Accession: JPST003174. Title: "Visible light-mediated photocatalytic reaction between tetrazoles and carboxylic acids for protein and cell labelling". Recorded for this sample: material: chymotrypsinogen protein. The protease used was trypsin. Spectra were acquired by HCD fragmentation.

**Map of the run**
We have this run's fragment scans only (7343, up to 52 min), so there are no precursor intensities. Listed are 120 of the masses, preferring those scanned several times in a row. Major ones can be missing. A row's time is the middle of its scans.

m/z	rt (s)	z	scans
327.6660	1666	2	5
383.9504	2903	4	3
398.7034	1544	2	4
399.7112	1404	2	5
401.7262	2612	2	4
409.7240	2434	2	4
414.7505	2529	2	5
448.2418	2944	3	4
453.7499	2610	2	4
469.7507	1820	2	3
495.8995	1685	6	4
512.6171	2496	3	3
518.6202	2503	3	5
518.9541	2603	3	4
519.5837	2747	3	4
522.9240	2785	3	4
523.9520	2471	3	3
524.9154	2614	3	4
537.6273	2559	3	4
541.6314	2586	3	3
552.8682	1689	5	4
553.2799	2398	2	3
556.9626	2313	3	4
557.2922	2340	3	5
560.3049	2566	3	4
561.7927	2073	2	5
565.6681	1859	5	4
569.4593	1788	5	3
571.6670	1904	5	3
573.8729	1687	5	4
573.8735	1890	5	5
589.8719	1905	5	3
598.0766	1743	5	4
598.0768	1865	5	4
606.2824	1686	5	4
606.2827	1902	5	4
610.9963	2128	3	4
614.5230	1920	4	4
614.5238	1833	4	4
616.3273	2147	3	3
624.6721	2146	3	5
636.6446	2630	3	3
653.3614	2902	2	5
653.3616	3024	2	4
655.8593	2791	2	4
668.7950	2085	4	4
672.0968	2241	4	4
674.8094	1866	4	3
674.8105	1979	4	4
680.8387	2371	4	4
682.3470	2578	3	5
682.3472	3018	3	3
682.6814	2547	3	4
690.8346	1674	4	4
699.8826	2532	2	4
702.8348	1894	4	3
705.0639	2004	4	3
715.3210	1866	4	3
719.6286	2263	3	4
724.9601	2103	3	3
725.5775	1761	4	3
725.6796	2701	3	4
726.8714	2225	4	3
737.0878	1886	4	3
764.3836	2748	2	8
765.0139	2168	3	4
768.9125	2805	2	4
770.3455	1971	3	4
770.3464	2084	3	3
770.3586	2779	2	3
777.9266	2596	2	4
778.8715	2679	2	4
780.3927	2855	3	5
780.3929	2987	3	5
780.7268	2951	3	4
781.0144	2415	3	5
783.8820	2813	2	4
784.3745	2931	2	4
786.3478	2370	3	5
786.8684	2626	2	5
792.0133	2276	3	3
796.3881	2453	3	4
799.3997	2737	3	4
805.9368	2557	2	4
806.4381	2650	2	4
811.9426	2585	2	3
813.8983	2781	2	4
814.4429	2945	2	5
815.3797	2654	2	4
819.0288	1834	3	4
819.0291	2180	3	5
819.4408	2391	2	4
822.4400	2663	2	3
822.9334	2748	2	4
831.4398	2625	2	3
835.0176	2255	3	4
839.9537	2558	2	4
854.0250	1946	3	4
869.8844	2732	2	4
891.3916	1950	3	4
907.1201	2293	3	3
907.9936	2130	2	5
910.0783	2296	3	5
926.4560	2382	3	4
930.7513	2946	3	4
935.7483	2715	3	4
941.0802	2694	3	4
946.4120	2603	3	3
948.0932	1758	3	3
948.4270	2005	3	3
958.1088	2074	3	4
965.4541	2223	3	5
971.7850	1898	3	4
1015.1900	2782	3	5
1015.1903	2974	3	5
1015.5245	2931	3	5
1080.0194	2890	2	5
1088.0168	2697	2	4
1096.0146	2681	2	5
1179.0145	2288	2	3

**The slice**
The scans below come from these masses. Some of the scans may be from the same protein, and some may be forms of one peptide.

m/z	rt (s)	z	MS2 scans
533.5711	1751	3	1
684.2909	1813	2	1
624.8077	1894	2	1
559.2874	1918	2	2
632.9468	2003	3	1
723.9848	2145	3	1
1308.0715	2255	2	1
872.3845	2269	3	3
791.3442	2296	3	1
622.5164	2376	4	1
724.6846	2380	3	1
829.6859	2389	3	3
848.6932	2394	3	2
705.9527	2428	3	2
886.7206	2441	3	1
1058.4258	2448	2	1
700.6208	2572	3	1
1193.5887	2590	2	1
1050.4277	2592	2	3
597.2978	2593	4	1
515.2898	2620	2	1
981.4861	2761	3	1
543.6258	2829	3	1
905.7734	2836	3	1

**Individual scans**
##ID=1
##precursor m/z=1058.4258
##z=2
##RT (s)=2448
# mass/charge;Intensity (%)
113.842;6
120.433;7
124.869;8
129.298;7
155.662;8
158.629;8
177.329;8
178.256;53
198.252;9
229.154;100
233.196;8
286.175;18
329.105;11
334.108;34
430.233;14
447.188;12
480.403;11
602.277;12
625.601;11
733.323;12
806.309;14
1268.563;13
Annotation: y2 = 229.154, y3 = 286.175, y5 = 430.233, y7 = 602.277, y8 = 733.323, b3 = 334.108, b4 = 447.188, b8 = 806.309
Match: DAM[+15.9949]IC[+57.0215]AGASGVSSC[+57.0215]MGDSGGPL
Est. probability: 90%

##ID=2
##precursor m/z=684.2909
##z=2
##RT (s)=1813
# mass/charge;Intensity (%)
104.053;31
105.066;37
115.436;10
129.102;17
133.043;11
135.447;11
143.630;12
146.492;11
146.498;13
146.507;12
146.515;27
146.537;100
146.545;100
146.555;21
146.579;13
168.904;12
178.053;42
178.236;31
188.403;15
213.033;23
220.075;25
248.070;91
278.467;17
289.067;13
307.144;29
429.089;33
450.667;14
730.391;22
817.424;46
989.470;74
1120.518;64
Annotation: y2 = 307.144, y7 = 730.391, y8 = 817.424, y10 = 989.470, y11 = 1120.518, b2 = 248.070, y1-18 = 129.102, a2 = 220.075, Imm-M = 104.053, Imm-C(cam) = 133.043
Match: SC[+57.0215]MGDSGGPLVC[+57.0215]K
Est. probability: 90%

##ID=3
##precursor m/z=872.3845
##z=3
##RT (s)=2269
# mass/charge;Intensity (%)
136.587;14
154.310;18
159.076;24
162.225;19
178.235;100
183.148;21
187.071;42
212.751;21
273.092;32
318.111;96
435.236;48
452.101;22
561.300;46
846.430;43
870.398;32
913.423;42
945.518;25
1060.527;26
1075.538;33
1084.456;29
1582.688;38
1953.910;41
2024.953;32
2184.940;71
Annotation: y3 = 435.236, y9 = 945.518, y10 = 1060.527, y15 = 1582.688, y18^2 = 913.423, y20 = 1953.910, y21 = 2024.953, y22 = 2184.940, b2 = 187.071, b3 = 318.111, y22-17^2 = 1084.456, a2 = 159.076
Match: DAMIC[+57.0215]AGASGVSSC[+57.0215]MGDSGGPLVC[+57.0215]KK
Est. probability: 90%

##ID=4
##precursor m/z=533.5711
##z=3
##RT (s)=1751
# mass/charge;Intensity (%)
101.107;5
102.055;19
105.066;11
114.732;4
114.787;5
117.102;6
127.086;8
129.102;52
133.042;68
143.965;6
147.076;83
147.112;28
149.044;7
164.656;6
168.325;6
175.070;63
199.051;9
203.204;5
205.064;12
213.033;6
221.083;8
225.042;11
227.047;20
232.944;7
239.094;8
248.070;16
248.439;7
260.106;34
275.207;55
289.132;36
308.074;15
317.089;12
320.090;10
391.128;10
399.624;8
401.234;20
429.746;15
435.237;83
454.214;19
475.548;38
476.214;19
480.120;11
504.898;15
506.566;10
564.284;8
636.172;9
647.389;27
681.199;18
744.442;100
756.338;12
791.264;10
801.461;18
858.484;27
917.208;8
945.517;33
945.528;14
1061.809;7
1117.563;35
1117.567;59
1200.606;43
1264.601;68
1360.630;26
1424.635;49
Annotation: y1 = 147.112, y2 = 275.207, y3 = 435.237, y5 = 647.389, y6 = 744.442, y7 = 801.461, y7^2 = 401.234, y8 = 858.484, y8^2 = 429.746, y9 = 945.517, y11 = 1117.567, y12 = 1264.601, y13 = 1424.635, y13^3 = 475.548, y14^2 = 756.338, b2 = 175.070, y1-18 = 129.102, y12-64 = 1200.606, y13-64 = 1360.630, b3-18 = 317.089, b6-18 = 636.172, b9-64 = 791.264, a2 = 147.076, int M[+15.9949]G = 205.064, int SC[+57.0215] = 248.070, int VC[+57.0215] = 260.106, int C[+57.0215]K = 289.132, int C[+57.0215]M[+15.9949] = 308.074, int M[+15.9949]GD = 320.090, int C[+57.0215]M[+15.9949]GD = 480.120, Imm-K = 101.107, Imm-C(cam) = 133.042
Match: SSC[+57.0215]M[+15.9949]GDSGGPLVC[+57.0215]KK
Est. probability: 99%

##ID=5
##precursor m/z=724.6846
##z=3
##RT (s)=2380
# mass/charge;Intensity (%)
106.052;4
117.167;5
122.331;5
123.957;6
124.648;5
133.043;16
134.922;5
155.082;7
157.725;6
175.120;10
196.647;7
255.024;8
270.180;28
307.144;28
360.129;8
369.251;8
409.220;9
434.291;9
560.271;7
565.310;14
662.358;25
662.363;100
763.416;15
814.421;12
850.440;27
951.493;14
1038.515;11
Annotation: y1 = 175.120, y3 = 409.220, y5 = 565.310, y6 = 662.363, y7 = 763.416, y8 = 850.440, y9 = 951.493, y10 = 1038.515, b3 = 270.180, b4 = 369.251, int PG = 155.082, Imm-C(cam) = 133.043
Match: VGIVSWGSSTC[+57.0215]STSTPGVYAR
Est. probability: 99%

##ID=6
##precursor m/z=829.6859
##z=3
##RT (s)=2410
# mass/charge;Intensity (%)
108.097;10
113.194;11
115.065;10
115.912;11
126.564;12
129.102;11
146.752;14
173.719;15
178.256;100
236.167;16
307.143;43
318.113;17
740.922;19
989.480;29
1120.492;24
Annotation: y2 = 307.143, y10 = 989.480, b3 = 318.113, b12 = 1120.492, y1-18 = 129.102
Match: DAMIC[+57.0215]AGASGVSSC[+57.0215]MGDSGGPLVC[+57.0215]K
Est. probability: 60%
Lower-ranked matches: other (confidence 40%)

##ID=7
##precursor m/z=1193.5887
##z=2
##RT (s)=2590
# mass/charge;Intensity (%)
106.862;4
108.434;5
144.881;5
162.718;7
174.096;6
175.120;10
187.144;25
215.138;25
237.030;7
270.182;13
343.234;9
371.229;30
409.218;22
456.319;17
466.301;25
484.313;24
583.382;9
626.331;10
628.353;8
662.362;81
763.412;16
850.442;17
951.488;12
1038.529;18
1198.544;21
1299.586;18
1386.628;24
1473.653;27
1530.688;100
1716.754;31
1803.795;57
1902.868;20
Relative to scan 5, the neutral mass is about 214.13 Da heavier. Shared peaks include scan 5's y1, y3, y6, y7, y8, y9 and y10. Moved by the same mass: that scan's b3 to 484.313 (b5 here), b4 to 583.382 (b6 here).
Annotation: y1 = 175.120, y3 = 409.218, y6 = 662.362, y7 = 763.412, y8 = 850.442, y9 = 951.488, y10 = 1038.529, y11 = 1198.544, y12 = 1299.586, y13 = 1386.628, y14 = 1473.653, y15 = 1530.688, y16 = 1716.754, y17 = 1803.795, y18 = 1902.868, b2 = 215.138, b4 = 371.229, b5 = 484.313, b6 = 583.382, b5-18 = 466.301, a2 = 187.144, a4 = 343.234, a5 = 456.319, int LVG = 270.182
Match: TLVGIVSWGSSTC[+57.0215]STSTPGVYAR
Est. probability: 99%

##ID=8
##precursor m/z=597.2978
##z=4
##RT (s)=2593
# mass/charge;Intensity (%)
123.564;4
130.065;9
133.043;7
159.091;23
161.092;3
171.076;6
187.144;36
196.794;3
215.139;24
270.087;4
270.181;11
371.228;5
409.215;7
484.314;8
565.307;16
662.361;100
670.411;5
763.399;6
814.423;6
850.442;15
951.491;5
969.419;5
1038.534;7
The same neutral mass as scan 7, at another charge and at about the same time. Shared peaks include scan 7's b4, b5, y3, y6, y7, y8, y9 and y10.
Annotation: y3 = 409.215, y5 = 565.307, y6 = 662.361, y7 = 763.399, y8 = 850.442, y9 = 951.491, y10 = 1038.534, b2 = 215.139, b4 = 371.228, b5 = 484.314, b7 = 670.411, a2 = 187.144, int LVG = 270.181, Imm-C(cam) = 133.043, Imm-W = 159.091
Match: TLVGIVSWGSSTC[+57.0215]STSTPGVYAR
Est. probability: 99%

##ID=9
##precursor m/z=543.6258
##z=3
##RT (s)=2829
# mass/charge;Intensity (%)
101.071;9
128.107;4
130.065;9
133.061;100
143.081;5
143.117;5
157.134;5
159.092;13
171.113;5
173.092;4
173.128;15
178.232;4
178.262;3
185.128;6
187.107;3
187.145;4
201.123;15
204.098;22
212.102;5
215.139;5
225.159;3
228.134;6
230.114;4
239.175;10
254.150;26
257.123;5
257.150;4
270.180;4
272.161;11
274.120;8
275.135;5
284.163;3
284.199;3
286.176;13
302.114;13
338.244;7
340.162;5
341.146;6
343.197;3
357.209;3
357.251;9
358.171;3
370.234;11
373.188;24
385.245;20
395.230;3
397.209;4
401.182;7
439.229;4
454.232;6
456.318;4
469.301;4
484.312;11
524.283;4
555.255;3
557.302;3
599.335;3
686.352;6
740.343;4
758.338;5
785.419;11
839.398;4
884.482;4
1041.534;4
Annotation: y1 = 133.061, y2 = 204.098, y3 = 275.135, b2 = 201.123, b3 = 272.161, b4 = 385.245, b5 = 484.312, b6 = 599.335, b7 = 785.419, b8 = 884.482, y3-18 = 257.123, b3-18 = 254.150, a2 = 173.128, a4 = 357.251, a5 = 456.318, int AA = 143.081, int AL-28 = 157.134, int TA = 173.092, int AL = 185.128, int TL-28 = 187.145, int QT-18 = 212.102, int TL = 215.139, int VQ = 228.134, int QT = 230.114, int N[+0.9840]W-28 = 274.120, int ALV = 284.199, int TAL = 286.176, int N[+0.9840]W = 302.114, int QQT-18 = 340.162, int QTL = 343.197, int QQT = 358.171, int VN[+0.9840]W = 401.182, Imm-Q = 101.071, Imm-W = 159.092
Match: VTALVN[+0.9840]WVQQTLAAN
Est. probability: 99%

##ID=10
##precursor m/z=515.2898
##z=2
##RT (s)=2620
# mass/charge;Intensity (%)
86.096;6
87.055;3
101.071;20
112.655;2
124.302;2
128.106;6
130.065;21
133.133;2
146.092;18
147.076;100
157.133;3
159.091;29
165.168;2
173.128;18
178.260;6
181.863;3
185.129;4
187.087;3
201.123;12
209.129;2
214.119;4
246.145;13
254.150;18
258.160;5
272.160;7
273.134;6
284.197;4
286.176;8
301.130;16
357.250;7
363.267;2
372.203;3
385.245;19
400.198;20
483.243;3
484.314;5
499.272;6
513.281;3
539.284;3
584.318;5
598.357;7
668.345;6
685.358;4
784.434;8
Compared with scan 9, the neutral mass is about 599.29 Da lighter. The peaks in common include that scan's b2, b3, b4 and b5.
Annotation: y1 = 147.076, y2 = 246.145, b2 = 201.123, b3 = 272.160, b4 = 385.245, b5 = 484.314, b6 = 598.357, b7 = 784.434, b3-18 = 254.150, a2 = 173.128, a4 = 357.250, int AL-28 = 157.133, int AL = 185.129, int VN = 214.119, int NW-28 = 273.134, int ALV = 284.197, int TAL = 286.176, int NW = 301.130, int VNW = 400.198, int LVNW = 513.281, Imm-L/I = 86.096, Imm-N = 87.055, Imm-Q = 101.071, Imm-W = 159.091
Match: VTALVNWVQ
Est. probability: 99%

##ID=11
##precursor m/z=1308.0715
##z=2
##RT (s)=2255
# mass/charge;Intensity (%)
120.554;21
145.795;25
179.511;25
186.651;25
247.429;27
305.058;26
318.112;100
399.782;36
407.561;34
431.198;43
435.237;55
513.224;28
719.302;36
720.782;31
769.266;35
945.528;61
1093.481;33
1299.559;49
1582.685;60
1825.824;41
Same neutral mass as scan 3, at another charge and at about the same time. The peaks in common include scan 3's b3, y3, y9 and y15.
Annotation: y3 = 435.237, y9 = 945.528, y15 = 1582.685, y18 = 1825.824, b3 = 318.112, b4 = 431.198, parent-17^2 = 1299.559
Match: DAMIC[+57.0215]AGASGVSSC[+57.0215]MGDSGGPLVC[+57.0215]KK
Est. probability: 60%
Lower-ranked matches: other (confidence 40%)

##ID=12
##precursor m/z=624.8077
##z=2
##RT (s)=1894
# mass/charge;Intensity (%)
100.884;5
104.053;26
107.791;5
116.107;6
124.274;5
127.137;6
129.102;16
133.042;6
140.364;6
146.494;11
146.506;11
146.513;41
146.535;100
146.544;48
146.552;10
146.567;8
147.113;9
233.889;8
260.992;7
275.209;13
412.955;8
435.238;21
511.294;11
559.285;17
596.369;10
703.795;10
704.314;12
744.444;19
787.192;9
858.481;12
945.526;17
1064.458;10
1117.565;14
Compared with scan 4, the neutral mass is about 350.09 Da lighter. Recurring here: scan 4's y1, y2, y3, y6, y8, y9 and y11.
Annotation: y1 = 147.113, y2 = 275.209, y3 = 435.238, y6 = 744.444, y8 = 858.481, y9 = 945.526, y11 = 1117.565, y11^2 = 559.285, y1-18 = 129.102, Imm-M = 104.053, Imm-C(cam) = 133.042
Match: MGDSGGPLVC[+57.0215]KK
Est. probability: 99%

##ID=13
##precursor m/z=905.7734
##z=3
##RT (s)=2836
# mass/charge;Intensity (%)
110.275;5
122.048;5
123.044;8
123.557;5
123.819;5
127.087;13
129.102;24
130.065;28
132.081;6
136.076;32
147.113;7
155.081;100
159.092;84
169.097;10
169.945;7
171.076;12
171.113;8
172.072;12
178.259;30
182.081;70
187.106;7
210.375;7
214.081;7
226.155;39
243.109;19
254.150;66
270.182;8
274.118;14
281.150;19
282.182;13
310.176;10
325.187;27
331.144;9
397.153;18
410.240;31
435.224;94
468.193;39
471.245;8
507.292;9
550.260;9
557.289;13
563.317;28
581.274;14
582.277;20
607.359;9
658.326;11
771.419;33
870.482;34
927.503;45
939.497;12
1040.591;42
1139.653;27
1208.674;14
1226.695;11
Annotation: y1 = 182.081, y2 = 281.150, y4 = 435.224, b5 = 557.289, b6 = 658.326, b7 = 771.419, b8 = 870.482, b9 = 927.503, b10 = 1040.591, b11 = 1139.653, b12 = 1226.695, b12-18 = 1208.674, int PG-28 = 127.087, int PG = 155.081, int VS-18 = 169.097, int GI = 171.113, int NG = 172.072, int VS = 187.106, int NGA = 243.109, int PGV = 254.150, int LVG = 270.182, int SW = 274.118, Imm-Y = 136.076, Imm-W = 159.092
Match: KNGAWTLVGIVSWGSSTC[+57.0215]STSTPGVY
Est. probability: 90%

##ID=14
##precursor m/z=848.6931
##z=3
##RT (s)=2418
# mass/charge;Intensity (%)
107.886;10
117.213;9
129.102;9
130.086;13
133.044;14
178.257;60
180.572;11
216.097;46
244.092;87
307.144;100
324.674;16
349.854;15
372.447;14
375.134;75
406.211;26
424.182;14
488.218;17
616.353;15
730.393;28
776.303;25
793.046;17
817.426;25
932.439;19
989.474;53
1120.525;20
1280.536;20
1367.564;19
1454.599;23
Relative to scan 2, this peptide measures about 1176.49 Da heavier. The peaks in common include scan 2's y2, y7, y8, y10 and y11.
Annotation: y2 = 307.144, y3 = 406.211, y5 = 616.353, y7 = 730.393, y8 = 817.426, y9 = 932.439, y10 = 989.474, y11 = 1120.525, y12 = 1280.536, y13 = 1367.564, y14 = 1454.599, b2 = 244.092, b3 = 375.134, b4 = 488.218, b7 = 776.303, y1-18 = 129.102, y1-17 = 130.086, a2 = 216.097, Imm-C(cam) = 133.044
Match: [+57.0215]-DAMIC[+57.0215]AGASGVSSC[+57.0215]MGDSGGPLVC[+57.0215]K
Est. probability: 60%
Lower-ranked matches: D[+57.0215]AMIC[+57.0215]AGASGVSSC[+57.0215]MGDSGGPLVC[+57.0215]K (confidence 15%); other (confidence 25%)

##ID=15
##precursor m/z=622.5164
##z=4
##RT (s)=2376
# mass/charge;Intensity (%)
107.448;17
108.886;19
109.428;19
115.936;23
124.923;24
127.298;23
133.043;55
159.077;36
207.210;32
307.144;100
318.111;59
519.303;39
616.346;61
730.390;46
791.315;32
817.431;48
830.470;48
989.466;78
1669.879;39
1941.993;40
Relative to scan 3, the neutral mass is about 128.10 Da lighter. Recurring here: that scan's b3. Moved by the same mass: that scan's y3 to 307.144 (y2 here), y9 to 817.431 (y8 here).
Annotation: y2 = 307.144, y4 = 519.303, y5 = 616.346, y7 = 730.390, y8 = 817.431, y10 = 989.466, b3 = 318.111, a2 = 159.077, Imm-C(cam) = 133.043
Match: DAMIC[+57.0215]AGASGVSSC[+57.0215]MGDSGGPLVC[+57.0215]K
Est. probability: 90%

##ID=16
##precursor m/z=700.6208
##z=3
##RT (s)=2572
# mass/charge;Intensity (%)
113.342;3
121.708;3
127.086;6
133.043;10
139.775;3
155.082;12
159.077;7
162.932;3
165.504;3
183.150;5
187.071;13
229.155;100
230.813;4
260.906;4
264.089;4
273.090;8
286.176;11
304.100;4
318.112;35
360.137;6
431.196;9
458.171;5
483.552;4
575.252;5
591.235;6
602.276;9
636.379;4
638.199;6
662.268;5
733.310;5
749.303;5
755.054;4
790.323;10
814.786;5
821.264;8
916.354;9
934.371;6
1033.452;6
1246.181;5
Compared with scan 1, this peptide measures about 16.00 Da lighter. Shared peaks include that scan's y2, y3, y7 and y8. Moved by the same mass: scan 1's b3 to 318.112, b4 to 431.196, b8 to 790.323.
Annotation: y2 = 229.155, y3 = 286.176, y7 = 602.276, y8 = 733.310, b2 = 187.071, b3 = 318.112, b4 = 431.196, b5 = 591.235, b6 = 662.268, b8 = 790.323, b10 = 934.371, b11 = 1033.452, b10-18 = 916.354, a2 = 159.077, int GP-28 = 127.086, int GP = 155.082, int C[+57.0215]AGA = 360.137, Imm-C(cam) = 133.043
Match: DAMIC[+57.0215]AGASGVSSC[+57.0215]MGDSGGPL
Est. probability: 99%

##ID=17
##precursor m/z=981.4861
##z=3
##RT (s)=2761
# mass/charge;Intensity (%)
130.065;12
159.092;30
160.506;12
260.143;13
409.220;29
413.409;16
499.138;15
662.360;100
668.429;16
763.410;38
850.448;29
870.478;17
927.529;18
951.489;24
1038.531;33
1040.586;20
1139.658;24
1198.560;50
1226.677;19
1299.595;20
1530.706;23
Compared with scan 13, this peptide measures about 227.14 Da heavier. Shared peaks include that scan's b8, b10, b11 and b12. Moved by the same mass: scan 13's y1 to 409.220 (y3 here), y4 to 662.360 (y6 here).
Annotation: y3 = 409.220, y6 = 662.360, y7 = 763.410, y8 = 850.448, y9 = 951.489, y10 = 1038.531, y11 = 1198.560, y12 = 1299.595, y15 = 1530.706, b8 = 870.478, b10 = 1040.586, b11 = 1139.658, b12 = 1226.677, Imm-W = 159.092
Match: KNGAWTLVGIVSWGSSTC[+57.0215]STSTPGVYAR
Est. probability: 90%

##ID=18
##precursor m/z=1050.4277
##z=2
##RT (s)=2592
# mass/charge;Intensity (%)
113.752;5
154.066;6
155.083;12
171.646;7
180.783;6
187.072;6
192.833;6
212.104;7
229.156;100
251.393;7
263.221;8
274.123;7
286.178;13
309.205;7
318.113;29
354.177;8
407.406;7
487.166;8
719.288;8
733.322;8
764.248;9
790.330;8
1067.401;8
The same neutral mass as scan 16, in a different charge state and at about the same time. Recurring here: that scan's b2, b3, b8, y2, y3 and y8.
Annotation: y2 = 229.156, y3 = 286.178, y8 = 733.322, b2 = 187.072, b3 = 318.113, b7 = 719.288, b8 = 790.330, int GP = 155.083, int GGP = 212.104, int IC[+57.0215] = 274.123
Match: DAMIC[+57.0215]AGASGVSSC[+57.0215]MGDSGGPL
Est. probability: 90%

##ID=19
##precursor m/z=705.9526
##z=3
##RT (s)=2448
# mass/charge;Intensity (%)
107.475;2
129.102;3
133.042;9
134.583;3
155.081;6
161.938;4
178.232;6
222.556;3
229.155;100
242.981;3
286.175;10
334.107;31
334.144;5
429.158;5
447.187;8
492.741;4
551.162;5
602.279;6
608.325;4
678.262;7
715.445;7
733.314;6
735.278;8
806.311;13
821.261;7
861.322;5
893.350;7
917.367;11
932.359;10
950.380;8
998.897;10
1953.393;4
Same neutral mass as scan 1, in a different charge state and at about the same time. Shared peaks include scan 1's b3, b4, b8, y2, y3, y7 and y8.
Annotation: y2 = 229.155, y3 = 286.175, y7 = 602.279, y8 = 733.314, b3 = 334.107, b4 = 447.187, b6 = 678.262, b7 = 735.278, b8 = 806.311, b9 = 893.350, b10 = 950.380, b10-18 = 932.359, int GP = 155.081, Imm-C(cam) = 133.042
Match: DAM[+15.9949]IC[+57.0215]AGASGVSSC[+57.0215]MGDSGGPL
Est. probability: 99%

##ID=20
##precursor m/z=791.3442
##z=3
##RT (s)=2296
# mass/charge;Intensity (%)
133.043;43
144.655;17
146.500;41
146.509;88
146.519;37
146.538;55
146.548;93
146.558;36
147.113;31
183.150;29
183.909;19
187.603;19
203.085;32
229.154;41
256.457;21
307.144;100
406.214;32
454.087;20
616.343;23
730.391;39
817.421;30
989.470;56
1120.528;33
Relative to scan 15, this peptide measures about 115.03 Da lighter. Recurring here: that scan's y2, y5, y7, y8 and y10. Shifted by that mass: scan 15's b3 to 203.085 (b2 here).
Annotation: y1 = 147.113, y2 = 307.144, y3 = 406.214, y5 = 616.343, y7 = 730.391, y8 = 817.421, y10 = 989.470, b2 = 203.085, Imm-C(cam) = 133.043
Match: AMIC[+57.0215]AGASGVSSC[+57.0215]MGDSGGPLVC[+57.0215]K
Est. probability: 90%

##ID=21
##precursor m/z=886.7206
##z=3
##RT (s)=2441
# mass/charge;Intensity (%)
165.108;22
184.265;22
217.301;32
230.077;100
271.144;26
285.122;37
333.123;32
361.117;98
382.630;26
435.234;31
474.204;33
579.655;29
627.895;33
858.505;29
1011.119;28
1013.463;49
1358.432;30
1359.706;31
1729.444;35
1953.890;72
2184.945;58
Annotation: y3 = 435.234, y20 = 1953.890, y22 = 2184.945, b2 = 230.077, b3 = 361.117, b4 = 474.204, a3 = 333.123
Match: [+43.0058]-DAMIC[+57.0215]AGASGVSSC[+57.0215]MGDSGGPLVC[+57.0215]KK
Est. probability: 40%
Lower-ranked matches: other (confidence 60%)

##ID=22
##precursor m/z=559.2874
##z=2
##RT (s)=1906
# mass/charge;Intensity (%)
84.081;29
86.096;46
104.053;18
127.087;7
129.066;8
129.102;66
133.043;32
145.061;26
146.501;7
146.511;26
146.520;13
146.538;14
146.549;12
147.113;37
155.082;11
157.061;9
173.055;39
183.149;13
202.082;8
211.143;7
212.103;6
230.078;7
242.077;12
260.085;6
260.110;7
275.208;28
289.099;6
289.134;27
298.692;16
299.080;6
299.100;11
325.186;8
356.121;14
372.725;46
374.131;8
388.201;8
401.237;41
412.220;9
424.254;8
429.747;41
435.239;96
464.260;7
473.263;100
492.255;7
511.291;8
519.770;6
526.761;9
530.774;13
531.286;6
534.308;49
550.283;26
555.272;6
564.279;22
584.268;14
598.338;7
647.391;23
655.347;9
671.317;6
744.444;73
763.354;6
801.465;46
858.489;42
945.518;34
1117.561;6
Compared with scan 12, this peptide measures about 131.04 Da lighter. Recurring here: that scan's y1, y2, y3, y6, y8 and y9.
Annotation: y1 = 147.113, y2 = 275.208, y3 = 435.239, y4 = 534.308, y5 = 647.391, y6 = 744.444, y6^2 = 372.725, y7 = 801.465, y7^2 = 401.237, y8 = 858.489, y8^2 = 429.747, y9 = 945.518, y9^2 = 473.263, y10^2 = 530.774, b2 = 173.055, b3 = 260.085, b5 = 374.131, b7 = 584.268, y1-18 = 129.102, y9-18^2 = 464.260, b3-18 = 242.077, b4-18 = 299.100, b5-18 = 356.121, a2 = 145.061, parent-18^2 = 550.283, parent = 1117.561, int GP-28 = 127.087, int GP = 155.082, int PL-28 = 183.149, int SGG = 202.082, int PL = 211.143, int GGP = 212.103, int C[+57.0215]K = 289.134, int GGPL = 325.186, int VC[+57.0215]K = 388.201, int PLVC[+57.0215]K = 598.338, Imm-K-17 = 84.081, Imm-L/I = 86.096, Imm-C(cam) = 133.043
Match: GDSGGPLVC[+57.0215]KK
Est. probability: 99%

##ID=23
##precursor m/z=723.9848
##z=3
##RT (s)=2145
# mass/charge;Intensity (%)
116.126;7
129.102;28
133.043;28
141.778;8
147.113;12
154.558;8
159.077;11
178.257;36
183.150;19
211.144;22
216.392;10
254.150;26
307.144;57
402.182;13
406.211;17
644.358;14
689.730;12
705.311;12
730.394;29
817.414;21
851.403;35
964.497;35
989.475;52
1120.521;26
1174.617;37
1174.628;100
Compared with scan 20, this peptide measures about 202.08 Da lighter. The peaks in common include that scan's y1, y2, y3, y7, y8 and y10.
Annotation: y1 = 147.113, y2 = 307.144, y3 = 406.211, y7 = 730.394, y8 = 817.414, y10 = 989.475, y11 = 1120.521, b4 = 402.182, y1-18 = 129.102, Imm-C(cam) = 133.043
Match: IC[+57.0215]AGASGVSSC[+57.0215]MGDSGGPLVC[+57.0215]K
Est. probability: 90%

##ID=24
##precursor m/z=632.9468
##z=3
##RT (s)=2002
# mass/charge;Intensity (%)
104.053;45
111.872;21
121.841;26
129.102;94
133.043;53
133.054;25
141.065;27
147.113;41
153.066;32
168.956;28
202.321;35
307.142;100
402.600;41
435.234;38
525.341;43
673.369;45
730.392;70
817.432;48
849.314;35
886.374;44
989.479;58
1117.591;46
Relative to scan 23, this peptide measures about 273.11 Da lighter. Shared peaks include scan 23's y1, y2, y7, y8 and y10.
Annotation: y1 = 147.113, y2 = 307.142, y6 = 673.369, y7 = 730.392, y8 = 817.432, y10 = 989.479, y1-18 = 129.102, Imm-M = 104.053, Imm-C(cam) = 133.043
Match: AGASGVSSC[+57.0215]MGDSGGPLVC[+57.0215]K
Est. probability: 90%

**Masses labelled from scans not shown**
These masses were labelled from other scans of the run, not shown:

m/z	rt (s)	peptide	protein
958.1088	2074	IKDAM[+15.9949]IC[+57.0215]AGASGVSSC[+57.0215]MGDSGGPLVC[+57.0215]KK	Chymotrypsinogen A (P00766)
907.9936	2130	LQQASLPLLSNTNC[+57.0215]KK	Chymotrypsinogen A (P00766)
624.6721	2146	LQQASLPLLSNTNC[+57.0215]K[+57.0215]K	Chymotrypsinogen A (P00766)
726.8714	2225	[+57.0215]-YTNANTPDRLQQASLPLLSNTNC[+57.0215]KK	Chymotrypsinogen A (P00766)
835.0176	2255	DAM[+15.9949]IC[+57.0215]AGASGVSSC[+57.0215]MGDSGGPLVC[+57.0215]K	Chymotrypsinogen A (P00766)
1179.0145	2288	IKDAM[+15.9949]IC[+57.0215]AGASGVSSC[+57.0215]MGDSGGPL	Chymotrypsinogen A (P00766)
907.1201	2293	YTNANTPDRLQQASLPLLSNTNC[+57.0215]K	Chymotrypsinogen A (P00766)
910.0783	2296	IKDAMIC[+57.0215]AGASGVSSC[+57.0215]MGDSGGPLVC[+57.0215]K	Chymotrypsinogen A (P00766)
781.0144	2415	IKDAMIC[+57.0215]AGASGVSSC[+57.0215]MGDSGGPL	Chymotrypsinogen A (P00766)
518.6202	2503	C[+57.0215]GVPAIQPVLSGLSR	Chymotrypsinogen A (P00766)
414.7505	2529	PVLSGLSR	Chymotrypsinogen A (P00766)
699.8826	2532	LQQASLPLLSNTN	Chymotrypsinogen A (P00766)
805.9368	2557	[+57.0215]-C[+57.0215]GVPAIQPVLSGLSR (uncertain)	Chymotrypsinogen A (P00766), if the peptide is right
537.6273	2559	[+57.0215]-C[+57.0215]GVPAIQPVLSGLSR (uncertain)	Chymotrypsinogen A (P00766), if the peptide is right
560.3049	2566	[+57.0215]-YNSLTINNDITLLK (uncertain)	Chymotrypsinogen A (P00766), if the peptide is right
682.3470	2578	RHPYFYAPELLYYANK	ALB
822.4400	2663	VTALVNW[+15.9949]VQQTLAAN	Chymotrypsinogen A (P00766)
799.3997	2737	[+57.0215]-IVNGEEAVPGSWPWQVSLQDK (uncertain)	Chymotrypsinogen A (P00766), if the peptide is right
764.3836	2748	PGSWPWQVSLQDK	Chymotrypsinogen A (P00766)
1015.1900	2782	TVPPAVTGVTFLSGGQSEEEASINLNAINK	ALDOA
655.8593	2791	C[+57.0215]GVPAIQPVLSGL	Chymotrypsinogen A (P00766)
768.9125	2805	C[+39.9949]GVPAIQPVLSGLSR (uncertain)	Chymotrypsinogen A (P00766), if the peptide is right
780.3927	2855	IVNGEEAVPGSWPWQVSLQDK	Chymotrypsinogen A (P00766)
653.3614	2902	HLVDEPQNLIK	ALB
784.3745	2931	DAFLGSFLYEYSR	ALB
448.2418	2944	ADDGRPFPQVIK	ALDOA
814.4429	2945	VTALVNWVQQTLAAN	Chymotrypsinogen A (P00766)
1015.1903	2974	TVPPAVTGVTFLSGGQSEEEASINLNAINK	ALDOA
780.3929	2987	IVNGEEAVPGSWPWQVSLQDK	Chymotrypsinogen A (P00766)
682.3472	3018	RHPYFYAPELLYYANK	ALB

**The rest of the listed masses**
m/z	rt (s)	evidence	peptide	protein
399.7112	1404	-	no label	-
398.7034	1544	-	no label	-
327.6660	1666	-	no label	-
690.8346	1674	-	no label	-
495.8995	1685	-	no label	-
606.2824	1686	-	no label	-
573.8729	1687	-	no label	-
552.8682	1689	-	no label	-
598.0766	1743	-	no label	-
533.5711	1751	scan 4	SSC[+57.0215]M[+15.9949]GDSGGPLVC[+57.0215]KK	Chymotrypsinogen A (P00766)
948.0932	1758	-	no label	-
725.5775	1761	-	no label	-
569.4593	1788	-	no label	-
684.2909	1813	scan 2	SC[+57.0215]MGDSGGPLVC[+57.0215]K	Chymotrypsinogen A (P00766)
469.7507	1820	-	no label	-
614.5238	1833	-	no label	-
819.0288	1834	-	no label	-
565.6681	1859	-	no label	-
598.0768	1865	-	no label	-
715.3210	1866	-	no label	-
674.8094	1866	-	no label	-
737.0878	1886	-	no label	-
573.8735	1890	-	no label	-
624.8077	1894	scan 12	MGDSGGPLVC[+57.0215]KK	Chymotrypsinogen A (P00766)
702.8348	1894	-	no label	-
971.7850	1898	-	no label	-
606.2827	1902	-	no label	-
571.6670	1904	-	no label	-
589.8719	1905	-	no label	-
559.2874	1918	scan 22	GDSGGPLVC[+57.0215]KK	Chymotrypsinogen A (P00766)
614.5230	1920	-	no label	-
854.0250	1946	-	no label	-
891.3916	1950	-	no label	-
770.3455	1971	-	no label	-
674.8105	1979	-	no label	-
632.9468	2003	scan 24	AGASGVSSC[+57.0215]MGDSGGPLVC[+57.0215]K	Chymotrypsinogen A (P00766)
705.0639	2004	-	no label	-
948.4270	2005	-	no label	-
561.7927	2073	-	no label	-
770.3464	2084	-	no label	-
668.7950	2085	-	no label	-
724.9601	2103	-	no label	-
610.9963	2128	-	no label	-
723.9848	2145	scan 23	IC[+57.0215]AGASGVSSC[+57.0215]MGDSGGPLVC[+57.0215]K	Chymotrypsinogen A (P00766)
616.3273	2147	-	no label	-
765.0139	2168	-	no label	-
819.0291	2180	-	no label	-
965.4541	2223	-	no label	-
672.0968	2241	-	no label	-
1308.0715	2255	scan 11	DAMIC[+57.0215]AGASGVSSC[+57.0215]MGDSGGPLVC[+57.0215]KK (uncertain)	Chymotrypsinogen A (P00766), if the peptide is right
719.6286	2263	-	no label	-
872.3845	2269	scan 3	DAMIC[+57.0215]AGASGVSSC[+57.0215]MGDSGGPLVC[+57.0215]KK	Chymotrypsinogen A (P00766)
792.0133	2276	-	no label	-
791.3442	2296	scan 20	AMIC[+57.0215]AGASGVSSC[+57.0215]MGDSGGPLVC[+57.0215]K	Chymotrypsinogen A (P00766)
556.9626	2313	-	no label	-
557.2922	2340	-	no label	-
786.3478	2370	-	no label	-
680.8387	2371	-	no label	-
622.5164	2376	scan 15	DAMIC[+57.0215]AGASGVSSC[+57.0215]MGDSGGPLVC[+57.0215]K	Chymotrypsinogen A (P00766)
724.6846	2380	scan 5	VGIVSWGSSTC[+57.0215]STSTPGVYAR	Chymotrypsinogen A (P00766)
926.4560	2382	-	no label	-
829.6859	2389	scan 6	DAMIC[+57.0215]AGASGVSSC[+57.0215]MGDSGGPLVC[+57.0215]K (uncertain)	Chymotrypsinogen A (P00766), if the peptide is right
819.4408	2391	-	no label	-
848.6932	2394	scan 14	[+57.0215]-DAMIC[+57.0215]AGASGVSSC[+57.0215]MGDSGGPLVC[+57.0215]K (uncertain)	Chymotrypsinogen A (P00766), if the peptide is right
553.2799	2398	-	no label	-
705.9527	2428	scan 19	DAM[+15.9949]IC[+57.0215]AGASGVSSC[+57.0215]MGDSGGPL	Chymotrypsinogen A (P00766)
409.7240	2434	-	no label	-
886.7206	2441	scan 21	[+43.0058]-DAMIC[+57.0215]AGASGVSSC[+57.0215]MGDSGGPLVC[+57.0215]KK (only a guess)	Chymotrypsinogen A (P00766), if the peptide is right
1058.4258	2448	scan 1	DAM[+15.9949]IC[+57.0215]AGASGVSSC[+57.0215]MGDSGGPL	Chymotrypsinogen A (P00766)
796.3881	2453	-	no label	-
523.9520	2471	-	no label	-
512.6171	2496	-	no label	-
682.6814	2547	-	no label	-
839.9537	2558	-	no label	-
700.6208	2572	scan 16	DAMIC[+57.0215]AGASGVSSC[+57.0215]MGDSGGPL	Chymotrypsinogen A (P00766)
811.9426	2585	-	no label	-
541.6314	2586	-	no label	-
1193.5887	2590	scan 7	TLVGIVSWGSSTC[+57.0215]STSTPGVYAR	Chymotrypsinogen A (P00766)
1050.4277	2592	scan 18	DAMIC[+57.0215]AGASGVSSC[+57.0215]MGDSGGPL	Chymotrypsinogen A (P00766)
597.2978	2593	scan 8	TLVGIVSWGSSTC[+57.0215]STSTPGVYAR	Chymotrypsinogen A (P00766)
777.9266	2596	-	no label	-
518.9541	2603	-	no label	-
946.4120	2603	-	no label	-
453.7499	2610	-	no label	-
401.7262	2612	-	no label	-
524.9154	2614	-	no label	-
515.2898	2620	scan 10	VTALVNWVQ	Chymotrypsinogen A (P00766)
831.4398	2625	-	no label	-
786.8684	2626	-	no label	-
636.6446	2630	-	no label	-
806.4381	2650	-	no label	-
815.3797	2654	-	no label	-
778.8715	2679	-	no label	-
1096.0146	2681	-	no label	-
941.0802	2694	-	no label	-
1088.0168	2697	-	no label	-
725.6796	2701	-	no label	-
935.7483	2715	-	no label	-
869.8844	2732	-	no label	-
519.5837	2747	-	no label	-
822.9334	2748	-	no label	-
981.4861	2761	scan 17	KNGAWTLVGIVSWGSSTC[+57.0215]STSTPGVYAR	Chymotrypsinogen A (P00766)
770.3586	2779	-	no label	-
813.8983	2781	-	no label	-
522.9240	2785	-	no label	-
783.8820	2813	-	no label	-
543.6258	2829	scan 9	VTALVN[+0.9840]WVQQTLAAN	Chymotrypsinogen A (P00766)
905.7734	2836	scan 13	KNGAWTLVGIVSWGSSTC[+57.0215]STSTPGVY	Chymotrypsinogen A (P00766)
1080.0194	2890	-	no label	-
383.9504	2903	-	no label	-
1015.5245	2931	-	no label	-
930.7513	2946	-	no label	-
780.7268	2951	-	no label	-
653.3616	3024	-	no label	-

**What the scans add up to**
- Scans 1, 2, 3, 4, 5, 7, 8, 9, 10, 12, 13, 15, 16, 17, 18, 19, 20, 22, 23 and 24: 16 peptides of Chymotrypsinogen A (P00766). These scans cover residues 178-245 of its 245 residues. Scans 6, 11, 14 and 21 may belong here too.